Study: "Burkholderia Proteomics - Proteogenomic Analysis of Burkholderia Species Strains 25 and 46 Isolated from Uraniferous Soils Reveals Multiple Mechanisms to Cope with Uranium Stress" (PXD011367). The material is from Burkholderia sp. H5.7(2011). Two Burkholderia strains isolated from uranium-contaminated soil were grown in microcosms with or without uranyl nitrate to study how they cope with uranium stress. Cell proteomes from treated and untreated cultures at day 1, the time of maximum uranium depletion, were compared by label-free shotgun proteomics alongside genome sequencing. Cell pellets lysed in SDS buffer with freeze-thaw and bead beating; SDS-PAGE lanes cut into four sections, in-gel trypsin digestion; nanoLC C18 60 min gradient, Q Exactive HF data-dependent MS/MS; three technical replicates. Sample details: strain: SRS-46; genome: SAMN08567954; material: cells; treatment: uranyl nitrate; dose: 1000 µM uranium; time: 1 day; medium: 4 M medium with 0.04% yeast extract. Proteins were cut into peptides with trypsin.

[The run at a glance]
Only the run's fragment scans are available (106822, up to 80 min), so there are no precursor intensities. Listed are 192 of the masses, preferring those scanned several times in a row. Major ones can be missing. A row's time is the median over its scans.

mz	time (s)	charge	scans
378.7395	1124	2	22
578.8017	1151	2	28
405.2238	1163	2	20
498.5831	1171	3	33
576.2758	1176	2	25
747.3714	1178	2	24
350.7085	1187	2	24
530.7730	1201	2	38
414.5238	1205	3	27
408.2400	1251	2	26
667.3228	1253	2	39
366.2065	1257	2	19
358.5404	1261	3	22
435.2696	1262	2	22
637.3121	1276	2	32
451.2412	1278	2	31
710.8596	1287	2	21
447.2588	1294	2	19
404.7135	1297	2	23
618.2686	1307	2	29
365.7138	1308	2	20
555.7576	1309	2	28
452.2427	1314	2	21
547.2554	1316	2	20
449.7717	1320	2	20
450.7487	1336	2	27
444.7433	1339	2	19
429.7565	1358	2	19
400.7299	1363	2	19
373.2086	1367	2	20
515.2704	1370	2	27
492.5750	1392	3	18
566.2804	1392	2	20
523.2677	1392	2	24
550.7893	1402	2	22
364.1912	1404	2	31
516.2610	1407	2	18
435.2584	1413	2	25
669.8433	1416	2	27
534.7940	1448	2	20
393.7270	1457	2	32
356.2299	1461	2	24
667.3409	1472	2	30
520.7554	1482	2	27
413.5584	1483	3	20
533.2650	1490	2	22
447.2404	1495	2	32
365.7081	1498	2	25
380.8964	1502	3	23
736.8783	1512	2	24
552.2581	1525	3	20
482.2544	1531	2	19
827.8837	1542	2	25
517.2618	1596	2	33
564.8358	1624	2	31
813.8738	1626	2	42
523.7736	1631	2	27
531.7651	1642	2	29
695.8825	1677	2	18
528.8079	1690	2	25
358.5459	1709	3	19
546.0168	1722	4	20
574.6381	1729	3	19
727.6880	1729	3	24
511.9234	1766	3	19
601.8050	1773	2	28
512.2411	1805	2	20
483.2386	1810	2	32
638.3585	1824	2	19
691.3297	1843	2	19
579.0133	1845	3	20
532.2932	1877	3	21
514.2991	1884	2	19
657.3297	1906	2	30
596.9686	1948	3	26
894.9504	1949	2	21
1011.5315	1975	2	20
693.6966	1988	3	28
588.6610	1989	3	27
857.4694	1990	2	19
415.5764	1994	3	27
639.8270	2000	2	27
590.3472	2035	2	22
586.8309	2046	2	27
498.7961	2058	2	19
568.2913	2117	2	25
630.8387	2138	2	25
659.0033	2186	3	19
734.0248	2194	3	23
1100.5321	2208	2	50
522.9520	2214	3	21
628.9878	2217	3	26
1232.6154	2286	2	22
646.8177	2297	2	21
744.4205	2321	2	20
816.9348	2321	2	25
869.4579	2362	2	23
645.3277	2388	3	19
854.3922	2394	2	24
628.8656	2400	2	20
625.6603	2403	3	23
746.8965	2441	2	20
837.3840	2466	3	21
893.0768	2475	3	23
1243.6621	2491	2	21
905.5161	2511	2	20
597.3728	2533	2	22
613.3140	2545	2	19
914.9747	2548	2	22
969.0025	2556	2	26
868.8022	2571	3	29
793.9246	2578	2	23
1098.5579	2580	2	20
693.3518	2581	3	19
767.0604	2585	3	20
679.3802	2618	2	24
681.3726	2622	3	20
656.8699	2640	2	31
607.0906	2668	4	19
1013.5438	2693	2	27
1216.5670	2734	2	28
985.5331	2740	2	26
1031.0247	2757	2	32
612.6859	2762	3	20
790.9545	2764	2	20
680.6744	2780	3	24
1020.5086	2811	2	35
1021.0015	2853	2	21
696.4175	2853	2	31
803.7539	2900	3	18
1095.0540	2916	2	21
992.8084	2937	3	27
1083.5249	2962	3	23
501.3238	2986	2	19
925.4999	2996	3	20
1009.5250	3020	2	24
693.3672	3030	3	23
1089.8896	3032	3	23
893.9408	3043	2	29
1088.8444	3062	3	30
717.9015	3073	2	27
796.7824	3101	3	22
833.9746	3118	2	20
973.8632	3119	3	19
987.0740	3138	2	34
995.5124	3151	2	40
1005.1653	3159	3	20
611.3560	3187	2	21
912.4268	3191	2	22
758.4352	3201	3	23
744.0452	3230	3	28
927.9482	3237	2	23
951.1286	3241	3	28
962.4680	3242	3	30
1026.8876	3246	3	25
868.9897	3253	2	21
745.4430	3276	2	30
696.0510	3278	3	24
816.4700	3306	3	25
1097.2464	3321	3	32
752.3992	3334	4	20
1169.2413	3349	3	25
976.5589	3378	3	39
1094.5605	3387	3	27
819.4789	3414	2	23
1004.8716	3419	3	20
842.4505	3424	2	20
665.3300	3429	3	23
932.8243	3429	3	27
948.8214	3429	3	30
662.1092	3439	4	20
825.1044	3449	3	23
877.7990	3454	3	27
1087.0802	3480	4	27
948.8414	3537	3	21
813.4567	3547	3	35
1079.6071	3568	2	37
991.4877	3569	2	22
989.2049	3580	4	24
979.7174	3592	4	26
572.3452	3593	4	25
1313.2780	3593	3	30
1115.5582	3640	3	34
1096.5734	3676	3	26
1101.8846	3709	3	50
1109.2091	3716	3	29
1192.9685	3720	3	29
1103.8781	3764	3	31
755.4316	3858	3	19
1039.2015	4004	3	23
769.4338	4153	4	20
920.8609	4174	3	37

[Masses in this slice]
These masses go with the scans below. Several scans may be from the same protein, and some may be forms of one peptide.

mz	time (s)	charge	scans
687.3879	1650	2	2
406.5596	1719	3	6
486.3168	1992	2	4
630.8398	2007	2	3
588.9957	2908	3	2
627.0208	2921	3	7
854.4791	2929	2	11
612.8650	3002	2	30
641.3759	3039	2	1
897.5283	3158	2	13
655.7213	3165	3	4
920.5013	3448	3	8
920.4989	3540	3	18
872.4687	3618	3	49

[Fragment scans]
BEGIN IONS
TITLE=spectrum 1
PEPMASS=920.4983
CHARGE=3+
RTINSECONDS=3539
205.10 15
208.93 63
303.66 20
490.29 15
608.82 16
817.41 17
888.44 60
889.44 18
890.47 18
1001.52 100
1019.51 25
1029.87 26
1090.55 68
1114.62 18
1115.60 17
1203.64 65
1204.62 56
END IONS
Assigned peaks:
mz,ion
1001.52,b9
1090.55,y10
1203.64,y11
888.44,b8
1019.51,y9
890.47,y8
1114.62,b10
817.41,b7
490.29,y4
Proposed sequence: KAM(ox)LEDIAILTGGQVIAEETGLTLEK
Est. probability: 0.90
Source protein: Chaperonin GroEL (groEL, Q9ZFE0, Burkholderia cepacia)

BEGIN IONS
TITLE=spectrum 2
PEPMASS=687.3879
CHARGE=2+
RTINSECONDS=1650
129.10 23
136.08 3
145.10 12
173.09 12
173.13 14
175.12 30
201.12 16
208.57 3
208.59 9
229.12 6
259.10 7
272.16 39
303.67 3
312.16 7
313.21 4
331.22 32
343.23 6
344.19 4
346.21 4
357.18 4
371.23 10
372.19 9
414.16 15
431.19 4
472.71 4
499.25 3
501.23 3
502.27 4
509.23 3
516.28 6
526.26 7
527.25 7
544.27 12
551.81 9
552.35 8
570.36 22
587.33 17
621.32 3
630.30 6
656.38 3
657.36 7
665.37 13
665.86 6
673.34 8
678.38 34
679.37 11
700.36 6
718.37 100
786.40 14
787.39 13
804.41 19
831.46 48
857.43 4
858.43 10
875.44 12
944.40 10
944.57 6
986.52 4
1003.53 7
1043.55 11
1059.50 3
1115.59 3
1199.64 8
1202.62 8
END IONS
Assigned peaks:
mz,ion
272.16,b3
678.38,precursor-H2O 2+
331.22,y2
175.12,y1
570.36,b6
804.41,y7
587.33,y11 2+
201.12,b2
786.40,y7-H2O
173.13,a2
787.39,y7-NH3
875.44,y8
1043.55,b11
371.23,b4
551.81,y10 2+
1199.64,b12
552.35,b6-H2O
1003.53,y9
343.23,a4
313.21,y2-H2O
986.52,y9-NH3
502.27,y9 2+
857.43,y8-H2O
Proposed sequence: TVAVKAPGFGDRR
Est. probability: 0.99
Source protein: Chaperonin GroEL (groEL, Q9ZFE0, Burkholderia cepacia)

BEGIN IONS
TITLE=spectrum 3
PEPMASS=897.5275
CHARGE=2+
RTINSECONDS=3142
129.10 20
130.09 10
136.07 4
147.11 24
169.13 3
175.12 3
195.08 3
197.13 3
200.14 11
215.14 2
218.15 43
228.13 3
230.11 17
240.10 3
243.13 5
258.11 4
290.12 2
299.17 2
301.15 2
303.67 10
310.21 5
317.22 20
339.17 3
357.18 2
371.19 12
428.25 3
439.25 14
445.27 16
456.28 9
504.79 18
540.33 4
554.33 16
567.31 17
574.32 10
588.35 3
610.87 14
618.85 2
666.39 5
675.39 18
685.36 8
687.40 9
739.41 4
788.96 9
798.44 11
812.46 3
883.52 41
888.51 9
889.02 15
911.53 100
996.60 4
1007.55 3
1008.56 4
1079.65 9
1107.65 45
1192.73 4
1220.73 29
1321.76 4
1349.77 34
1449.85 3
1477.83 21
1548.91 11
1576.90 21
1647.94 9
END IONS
Assigned peaks:
mz,ion
911.53,b8
1107.65,b10
218.15,y2
883.52,y8
1349.77,b12
1220.73,b11
147.11,y1
1477.83,b13
1576.90,b14
317.22,y3
129.10,y1-H2O
675.39,b12 2+
504.79,b9 2+
230.11,int. EQ-CO
567.31,int. PVLEQ
445.27,y4
554.33,b10 2+
889.02,precursor-NH3 2+
610.87,b11 2+
439.25,int. DLLP
371.19,int. LEQ
1548.91,a14
200.14,y2-H2O
798.44,b7
574.32,y5
130.09,y1-NH3
687.40,y6
1647.94,b15
888.51,precursor-H2O 2+
788.96,b14 2+
1079.65,a10
685.36,b6
666.39,b12-H2O 2+
243.13,int. LE
310.21,int. LPV
258.11,int. EQ
1192.73,a11
739.41,b13 2+
996.60,y9
228.13,int. NI
428.25,y4-NH3
240.10,int. EQ-H2O
169.13,int. PV-CO
339.17,int. EQV-H2O
197.13,int. PV
299.17,int. QVA
215.14,int. LE-CO
301.15,b3
357.18,int. EQV
Proposed sequence: VSNIRDLLPVLEQVAK
Est. probability: 0.99
Source protein: Chaperonin GroEL (groEL, Q9ZFE0, Burkholderia cepacia)

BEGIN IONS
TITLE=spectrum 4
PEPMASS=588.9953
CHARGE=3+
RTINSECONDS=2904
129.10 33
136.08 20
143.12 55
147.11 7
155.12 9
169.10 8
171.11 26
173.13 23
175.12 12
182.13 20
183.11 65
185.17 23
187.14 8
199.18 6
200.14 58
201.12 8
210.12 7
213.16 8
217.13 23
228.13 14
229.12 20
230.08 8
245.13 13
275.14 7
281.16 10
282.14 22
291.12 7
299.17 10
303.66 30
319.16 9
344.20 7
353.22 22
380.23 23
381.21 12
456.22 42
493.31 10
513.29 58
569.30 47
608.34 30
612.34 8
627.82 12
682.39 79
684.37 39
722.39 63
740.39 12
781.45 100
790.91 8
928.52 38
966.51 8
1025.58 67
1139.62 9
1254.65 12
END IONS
Assigned peaks:
mz,ion
781.45,y6
682.39,y5
1025.58,y8
722.39,b7-H2O
200.14,a2
513.29,y8 2+
143.12,int. VA-CO
569.30,y4
456.22,y3
684.37,y11 2+
928.52,y7
129.10,y1-H2O
608.34,b6-H2O
171.11,int. VA
185.17,int. VL-CO
217.13,int. PF-CO
380.23,b4-H2O
282.14,b3-NH3
229.12,int. LD
228.13,b2
245.13,int. PF
381.21,b4-NH3
740.39,b7
1254.65,y10
627.82,y10 2+
281.16,b3-H2O
493.31,b5-H2O
299.17,b3
319.16,y2
1139.62,y9
230.08,int. DN
201.12,int. LD-CO
966.51,b9-H2O
213.16,int. VL
344.20,int. PFV
210.12,b2-H2O
147.11,y1
Proposed sequence: QVAVLDNPFVLLHD(cam)K
Est. probability: 0.70
Also possible: QVAVLDNPFVLLH(cam)DK - 0.20
The fragments leave the site open.
Source protein: Chaperonin GroEL (groEL, Q9ZFE0, Burkholderia cepacia)

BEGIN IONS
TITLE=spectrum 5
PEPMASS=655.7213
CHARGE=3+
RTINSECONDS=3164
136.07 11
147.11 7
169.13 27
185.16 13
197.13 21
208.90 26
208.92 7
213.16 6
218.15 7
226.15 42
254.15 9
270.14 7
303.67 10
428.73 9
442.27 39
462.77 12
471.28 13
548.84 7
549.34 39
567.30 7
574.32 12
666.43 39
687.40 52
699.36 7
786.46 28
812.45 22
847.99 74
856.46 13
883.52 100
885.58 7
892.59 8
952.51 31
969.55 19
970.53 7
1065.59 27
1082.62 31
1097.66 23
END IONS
Assigned peaks:
mz,ion
883.52,y8
847.99,y15 2+
687.40,y6
442.27,y8 2+
952.51,b8-NH3
1082.62,b9
786.46,y7
169.13,int. PV-CO
1065.59,b9-NH3
197.13,int. PV
969.55,b8
856.46,b7
185.16,int. VL-CO
574.32,y5
254.15,b2-NH3
428.73,b7 2+
218.15,y2
147.11,y1
213.16,int. VL
Proposed sequence: (carb)-KVSNIRDLLPVLEQVAK
Est. probability: 0.45
Also possible: K(carb)VSNIRDLLPVLEQVAK - 0.45
The fragments leave the site open.
Source protein: Chaperonin GroEL (groEL, Q9ZFE0, Burkholderia cepacia)

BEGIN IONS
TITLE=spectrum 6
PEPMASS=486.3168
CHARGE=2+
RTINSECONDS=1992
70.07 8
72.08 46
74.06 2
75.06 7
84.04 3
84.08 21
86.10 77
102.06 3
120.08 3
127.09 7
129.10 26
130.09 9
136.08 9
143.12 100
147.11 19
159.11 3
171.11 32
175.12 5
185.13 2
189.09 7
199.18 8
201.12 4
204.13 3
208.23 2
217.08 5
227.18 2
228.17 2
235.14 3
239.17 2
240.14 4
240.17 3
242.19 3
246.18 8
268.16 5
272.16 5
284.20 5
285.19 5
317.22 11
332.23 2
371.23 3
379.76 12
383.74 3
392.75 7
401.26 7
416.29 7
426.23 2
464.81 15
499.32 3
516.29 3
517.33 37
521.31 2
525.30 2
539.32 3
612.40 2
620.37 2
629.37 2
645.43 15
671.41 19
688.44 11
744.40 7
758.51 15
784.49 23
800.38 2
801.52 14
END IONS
Assigned peaks:
mz,ion
143.12,a2
86.10,immonium L/I
72.08,immonium V
517.33,y5
171.11,b2
129.10,y1-H2O
784.49,y7-NH3
84.08,immonium K-NH3
147.11,y1
671.41,y6-NH3
801.52,y7
317.22,y3
688.44,y6
130.09,y1-NH3
246.18,y2
199.18,int. IL-CO
416.29,y4
401.26,y7 2+
392.75,y7-NH3 2+
285.19,int. LK(carb)
284.20,b3
272.16,int. TVA
201.12,int. TV
539.32,b5-NH3
371.23,int. TVAV
499.32,y5-H2O
74.06,immonium T
227.18,int. IL
228.17,y2-H2O
Proposed sequence: GILK(carb)TVAVK
Est. probability: 0.90
Source protein: Chaperonin GroEL (groEL, Q9ZFE0, Burkholderia cepacia)

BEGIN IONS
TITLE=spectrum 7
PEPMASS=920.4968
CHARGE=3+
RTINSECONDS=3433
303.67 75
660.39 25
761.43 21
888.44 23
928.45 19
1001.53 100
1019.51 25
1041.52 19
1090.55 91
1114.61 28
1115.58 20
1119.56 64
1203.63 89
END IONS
The same precursor as scan 1, but 2 min earlier. Recurring here: that scan's b8, b9, b10, y9, y10 and y11.
Assigned peaks:
mz,ion
1001.53,b9
1090.55,y10
1203.63,y11
1114.61,b10
660.39,y6
1019.51,y9
888.44,b8
761.43,y7
1041.52,b20-H2O 2+
Proposed sequence: KAM(ox)LEDIAILTGGQVIAEETGLTLEK
Est. probability: 0.90
Source protein: Chaperonin GroEL (groEL, Q9ZFE0, Burkholderia cepacia)

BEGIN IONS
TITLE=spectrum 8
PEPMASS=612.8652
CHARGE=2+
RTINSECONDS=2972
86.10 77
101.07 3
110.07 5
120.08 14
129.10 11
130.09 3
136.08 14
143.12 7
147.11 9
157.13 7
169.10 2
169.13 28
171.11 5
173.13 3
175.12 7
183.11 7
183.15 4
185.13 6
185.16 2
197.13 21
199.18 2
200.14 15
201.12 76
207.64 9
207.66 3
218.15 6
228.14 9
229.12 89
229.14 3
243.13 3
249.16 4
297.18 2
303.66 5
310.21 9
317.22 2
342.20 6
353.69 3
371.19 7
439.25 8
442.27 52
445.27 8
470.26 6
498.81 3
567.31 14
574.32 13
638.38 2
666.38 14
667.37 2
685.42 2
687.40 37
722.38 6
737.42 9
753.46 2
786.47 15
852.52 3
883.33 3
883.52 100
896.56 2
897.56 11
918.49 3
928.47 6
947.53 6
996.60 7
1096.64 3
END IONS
Against scan 3, this peptide measures about 569.32 Da lighter. Shared peaks include scan 3's y1, y2, y3, y4, y5, y6, y8 and y9. Moved by the same mass: scan 3's b7 to 229.12 (b2 here), b8 to 342.20 (b3 here).
Assigned peaks:
mz,ion
883.52,y8
229.12,b2
86.10,immonium L/I
201.12,a2
442.27,y8 2+
687.40,y6
169.13,int. PV-CO
197.13,int. PV
200.14,y2-H2O
786.47,y7
567.31,int. PVLEQ
666.38,int. PVLEQV
574.32,y5
129.10,y1-H2O
147.11,y1
310.21,int. LPV
228.14,int. QV
439.25,b4
445.27,y4
371.19,int. LEQ
996.60,y9
143.12,int. VA-CO
470.26,int. VLEQ
218.15,y2
342.20,b3
171.11,int. VA
498.81,y9 2+
101.07,immonium Q
243.13,int. LE
130.09,y1-NH3
317.22,y3
Proposed sequence: DLLPVLEQVAK
Est. probability: 0.99
Source protein: Chaperonin GroEL (groEL, Q9ZFE0, Burkholderia cepacia)

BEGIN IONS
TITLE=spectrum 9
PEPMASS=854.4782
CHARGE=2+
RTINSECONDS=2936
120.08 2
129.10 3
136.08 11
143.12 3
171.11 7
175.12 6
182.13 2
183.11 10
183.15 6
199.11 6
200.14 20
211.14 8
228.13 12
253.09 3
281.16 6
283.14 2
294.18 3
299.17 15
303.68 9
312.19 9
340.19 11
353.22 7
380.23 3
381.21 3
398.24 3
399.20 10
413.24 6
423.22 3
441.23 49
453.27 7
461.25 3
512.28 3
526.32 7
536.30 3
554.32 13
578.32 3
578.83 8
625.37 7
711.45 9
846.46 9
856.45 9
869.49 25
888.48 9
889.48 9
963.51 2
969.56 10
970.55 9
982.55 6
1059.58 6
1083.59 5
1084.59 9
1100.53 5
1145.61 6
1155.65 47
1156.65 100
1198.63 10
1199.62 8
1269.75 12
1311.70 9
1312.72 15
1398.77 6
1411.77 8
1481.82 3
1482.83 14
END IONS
Assigned peaks:
mz,ion
200.14,a2
299.17,b3
228.13,b2
399.20,y3
625.37,y5
281.16,b3-H2O
1083.59,b10
398.24,b4
381.21,b4-NH3
129.10,y1-H2O
380.23,b4-H2O
512.28,y4
120.08,immonium F
Proposed sequence: QVAVLDNPFVLLHDK
Est. probability: 0.90
Source protein: Chaperonin GroEL (groEL, Q9ZFE0, Burkholderia cepacia)

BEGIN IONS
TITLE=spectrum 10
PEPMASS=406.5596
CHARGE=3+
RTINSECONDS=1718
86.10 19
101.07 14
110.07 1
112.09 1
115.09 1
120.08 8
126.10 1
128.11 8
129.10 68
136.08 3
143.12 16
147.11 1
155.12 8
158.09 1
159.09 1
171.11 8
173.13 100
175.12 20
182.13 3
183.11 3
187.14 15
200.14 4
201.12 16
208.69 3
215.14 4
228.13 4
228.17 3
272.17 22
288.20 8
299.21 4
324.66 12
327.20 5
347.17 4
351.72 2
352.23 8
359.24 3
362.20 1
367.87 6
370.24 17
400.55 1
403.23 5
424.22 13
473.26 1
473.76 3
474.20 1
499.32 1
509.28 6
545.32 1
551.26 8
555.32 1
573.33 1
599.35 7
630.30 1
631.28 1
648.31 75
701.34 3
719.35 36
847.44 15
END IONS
Compared with scan 2, this peptide measures about 156.10 Da lighter. Shared peaks include that scan's b2 and y1. Moved by the same mass, divided by the ion's charge: that scan's y7 to 648.31 (y6 here), y8 to 719.35 (y7 here), y9 to 847.44 (y8 here), y9 2+ to 424.22 (y8 2+ here), y10 2+ to 473.76 (y9 2+ here).
Assigned peaks:
mz,ion
173.13,a2
648.31,y6
719.35,y7
175.12,y1
370.24,int. AVKA
143.12,int. VA-CO
201.12,b2
847.44,y8
424.22,y8 2+
324.66,y6 2+
120.08,immonium F
171.11,int. VA
551.26,y5
509.28,y10 2+
299.21,int. AVK
347.17,y3
200.14,int. KA
228.17,int. VK
183.11,b2-H2O
701.34,y7-H2O
473.76,y9 2+
630.30,y6-H2O
158.09,y1-NH3
631.28,y6-NH3
112.09,immonium R-NH3
474.20,int. PGFGD
499.32,b5
Proposed sequence: TVAVKAPGFGDR
Est. probability: 0.99
Source protein: Chaperonin GroEL (groEL, Q9ZFE0, Burkholderia cepacia)

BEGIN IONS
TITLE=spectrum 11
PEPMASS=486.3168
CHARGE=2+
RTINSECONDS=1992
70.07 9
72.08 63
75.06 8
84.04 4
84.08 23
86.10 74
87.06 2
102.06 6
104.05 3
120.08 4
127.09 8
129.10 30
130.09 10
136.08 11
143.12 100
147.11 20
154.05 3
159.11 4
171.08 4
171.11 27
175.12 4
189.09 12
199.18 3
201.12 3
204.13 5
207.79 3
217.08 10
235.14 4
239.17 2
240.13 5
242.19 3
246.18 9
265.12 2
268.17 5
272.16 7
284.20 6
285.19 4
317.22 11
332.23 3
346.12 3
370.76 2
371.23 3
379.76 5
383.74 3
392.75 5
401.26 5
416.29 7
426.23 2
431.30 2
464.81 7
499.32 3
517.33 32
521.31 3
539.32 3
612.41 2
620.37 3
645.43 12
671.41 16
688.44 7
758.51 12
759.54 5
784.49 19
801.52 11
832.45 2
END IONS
Same precursor as scan 6 and at about the same time. Recurring here: that scan's y1, y2, y3, y4, y5, y6, y7 and y7 2+.
Assigned peaks:
mz,ion
143.12,a2
86.10,immonium L/I
72.08,immonium V
517.33,y5
129.10,y1-H2O
171.11,b2
84.08,immonium K-NH3
147.11,y1
784.49,y7-NH3
671.41,y6-NH3
317.22,y3
801.52,y7
130.09,y1-NH3
246.18,y2
688.44,y6
416.29,y4
272.16,int. TVA
284.20,b3
401.26,y7 2+
392.75,y7-NH3 2+
285.19,int. LK(carb)
371.23,int. TVAV
499.32,y5-H2O
201.12,int. TV
539.32,b5-NH3
Proposed sequence: GILK(carb)TVAVK
Est. probability: 0.90
Source protein: Chaperonin GroEL (groEL, Q9ZFE0, Burkholderia cepacia)

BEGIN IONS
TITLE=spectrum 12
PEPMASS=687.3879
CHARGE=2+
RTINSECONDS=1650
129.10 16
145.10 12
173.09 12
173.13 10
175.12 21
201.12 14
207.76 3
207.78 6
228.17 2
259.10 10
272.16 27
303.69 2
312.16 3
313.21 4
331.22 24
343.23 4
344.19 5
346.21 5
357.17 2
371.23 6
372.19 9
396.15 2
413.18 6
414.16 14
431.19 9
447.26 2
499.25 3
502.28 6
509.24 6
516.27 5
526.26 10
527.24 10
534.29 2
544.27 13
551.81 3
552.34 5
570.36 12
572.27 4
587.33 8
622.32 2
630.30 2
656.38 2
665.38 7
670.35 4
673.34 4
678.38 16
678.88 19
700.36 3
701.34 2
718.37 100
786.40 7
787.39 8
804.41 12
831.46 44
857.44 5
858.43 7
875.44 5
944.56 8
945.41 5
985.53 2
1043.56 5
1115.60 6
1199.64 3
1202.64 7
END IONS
The same precursor as scan 2 and at about the same time. Recurring here: that scan's b11, y1, y2, y7, y8, y9 2+, y10 2+ and y11 2+.
Assigned peaks:
mz,ion
272.16,b3
331.22,y2
175.12,y1
678.88,precursor-NH3 2+
678.38,precursor-H2O 2+
201.12,b2
570.36,b6
804.41,y7
173.13,a2
787.39,y7-NH3
587.33,y11 2+
786.40,y7-H2O
858.43,y8-NH3
371.23,b4
502.28,y9 2+
552.34,b6-H2O
875.44,y8
857.44,y8-H2O
1043.56,b11
343.23,a4
313.21,y2-H2O
551.81,y10 2+
985.53,y9-H2O
630.30,int. PGFGDR
Proposed sequence: TVAVKAPGFGDRR
Est. probability: 0.99
Source protein: Chaperonin GroEL (groEL, Q9ZFE0, Burkholderia cepacia)

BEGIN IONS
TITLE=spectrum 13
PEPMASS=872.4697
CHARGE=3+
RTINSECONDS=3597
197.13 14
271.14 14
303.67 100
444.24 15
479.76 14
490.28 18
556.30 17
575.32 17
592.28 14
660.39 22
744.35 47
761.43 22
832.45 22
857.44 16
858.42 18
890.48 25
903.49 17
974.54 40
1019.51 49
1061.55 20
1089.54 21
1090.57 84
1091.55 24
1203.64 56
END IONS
Compared with scan 7, this peptide measures about 144.08 Da lighter. The peaks in common include scan 7's y6, y7, y9, y10 and y11. Moved by the same mass: that scan's b8 to 744.35 (b7 here), b9 to 857.44 (b8 here).
Assigned peaks:
mz,ion
1090.57,y10
1203.64,y11
1019.51,y9
744.35,b7
890.48,y8
761.43,y7
660.39,y6
490.28,y4
857.44,b8
Proposed sequence: AMLEDIAILTGGQVIAEETGLTLEK
Est. probability: 0.90
Source protein: Chaperonin GroEL (groEL, Q9ZFE0, Burkholderia cepacia)

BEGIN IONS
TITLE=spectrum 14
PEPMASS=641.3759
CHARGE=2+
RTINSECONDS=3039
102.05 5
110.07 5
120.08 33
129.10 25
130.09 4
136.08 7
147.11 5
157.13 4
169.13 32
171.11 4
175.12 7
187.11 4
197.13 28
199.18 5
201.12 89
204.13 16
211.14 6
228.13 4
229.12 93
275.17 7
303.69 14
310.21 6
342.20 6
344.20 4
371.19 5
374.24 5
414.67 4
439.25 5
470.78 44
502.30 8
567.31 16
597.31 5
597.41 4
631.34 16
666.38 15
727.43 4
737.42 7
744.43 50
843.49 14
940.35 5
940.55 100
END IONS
Assigned peaks: no ion series assigned
Proposed sequence: unassigned

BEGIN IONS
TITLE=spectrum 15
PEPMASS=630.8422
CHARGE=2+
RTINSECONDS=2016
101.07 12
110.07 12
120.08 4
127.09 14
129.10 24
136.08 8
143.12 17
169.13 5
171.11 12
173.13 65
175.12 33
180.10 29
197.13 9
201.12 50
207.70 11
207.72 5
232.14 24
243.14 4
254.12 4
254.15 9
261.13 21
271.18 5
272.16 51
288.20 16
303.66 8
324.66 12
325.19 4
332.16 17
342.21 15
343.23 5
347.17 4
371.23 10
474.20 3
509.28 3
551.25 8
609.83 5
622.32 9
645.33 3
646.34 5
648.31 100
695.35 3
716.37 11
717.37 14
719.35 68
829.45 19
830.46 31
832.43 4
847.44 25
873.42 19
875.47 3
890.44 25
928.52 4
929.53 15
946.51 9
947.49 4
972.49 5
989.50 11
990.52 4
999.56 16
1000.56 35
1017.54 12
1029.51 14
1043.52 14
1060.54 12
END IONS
Against scan 10, the neutral mass is about 43.01 Da heavier. Shared peaks include scan 10's b2, y1, y3, y5, y6, y6 2+ and y7. Moved by the same mass: that scan's y8 to 890.44.
Assigned peaks:
mz,ion
648.31,y6
719.35,y7
173.13,a2
272.16,b3
201.12,b2
175.12,y1
890.44,y8
873.42,y8-NH3
143.12,int. VA-CO
342.21,int. AVK(carb)
1043.52,y10-NH3
171.11,int. VA
324.66,y6 2+
1060.54,y10
371.23,b4
254.15,b3-H2O
622.32,precursor-NH3 2+
551.25,y5
271.18,int. VK(carb)
972.49,y9-NH3
343.23,a4
243.14,int. K(carb)A
347.17,y3
120.08,immonium F
474.20,int. PGFGD
Proposed sequence: TVAVK(carb)APGFGDR
Est. probability: 0.90
Source protein: Chaperonin GroEL (groEL, Q9ZFE0, Burkholderia cepacia)

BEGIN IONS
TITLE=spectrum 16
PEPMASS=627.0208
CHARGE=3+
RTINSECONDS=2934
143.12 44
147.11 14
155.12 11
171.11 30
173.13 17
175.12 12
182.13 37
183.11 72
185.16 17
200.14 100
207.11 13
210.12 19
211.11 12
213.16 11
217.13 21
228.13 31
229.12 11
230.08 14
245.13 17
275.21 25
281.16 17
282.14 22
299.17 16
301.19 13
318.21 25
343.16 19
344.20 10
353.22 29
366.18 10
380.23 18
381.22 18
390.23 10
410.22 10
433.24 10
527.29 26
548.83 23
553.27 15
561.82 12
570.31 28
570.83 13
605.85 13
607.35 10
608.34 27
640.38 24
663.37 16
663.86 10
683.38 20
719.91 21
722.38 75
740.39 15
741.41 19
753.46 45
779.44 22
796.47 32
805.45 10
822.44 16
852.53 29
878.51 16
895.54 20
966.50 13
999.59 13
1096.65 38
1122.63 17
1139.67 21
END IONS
Assigned peaks: no ion series assigned
Proposed sequence: not identified

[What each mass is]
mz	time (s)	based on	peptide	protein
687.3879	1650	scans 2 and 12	TVAVKAPGFGDRR	groEL
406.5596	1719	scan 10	TVAVKAPGFGDR	groEL
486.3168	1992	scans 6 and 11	GILK(carb)TVAVK	groEL
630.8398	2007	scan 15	TVAVK(carb)APGFGDR	groEL
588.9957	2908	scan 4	QVAVLDNPFVLLHD(cam)K (site uncertain)	groEL
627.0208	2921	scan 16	unassigned	-
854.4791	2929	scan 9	QVAVLDNPFVLLHDK	groEL
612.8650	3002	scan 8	DLLPVLEQVAK	groEL
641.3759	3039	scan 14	unassigned	-
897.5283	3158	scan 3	VSNIRDLLPVLEQVAK	groEL
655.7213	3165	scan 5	(carb)-KVSNIRDLLPVLEQVAK (site uncertain)	groEL
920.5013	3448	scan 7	KAM(ox)LEDIAILTGGQVIAEETGLTLEK	groEL
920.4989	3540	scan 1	KAM(ox)LEDIAILTGGQVIAEETGLTLEK	groEL
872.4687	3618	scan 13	AMLEDIAILTGGQVIAEETGLTLEK	groEL

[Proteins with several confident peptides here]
- Scans 1, 2, 3, 4, 5, 6, 7, 8, 9, 10, 11, 12, 13 and 15: 9 peptides of Chaperonin GroEL (groEL, Q9ZFE0, Burkholderia cepacia). These scans cover residues 211-242 and 269-311 of its 546 residues.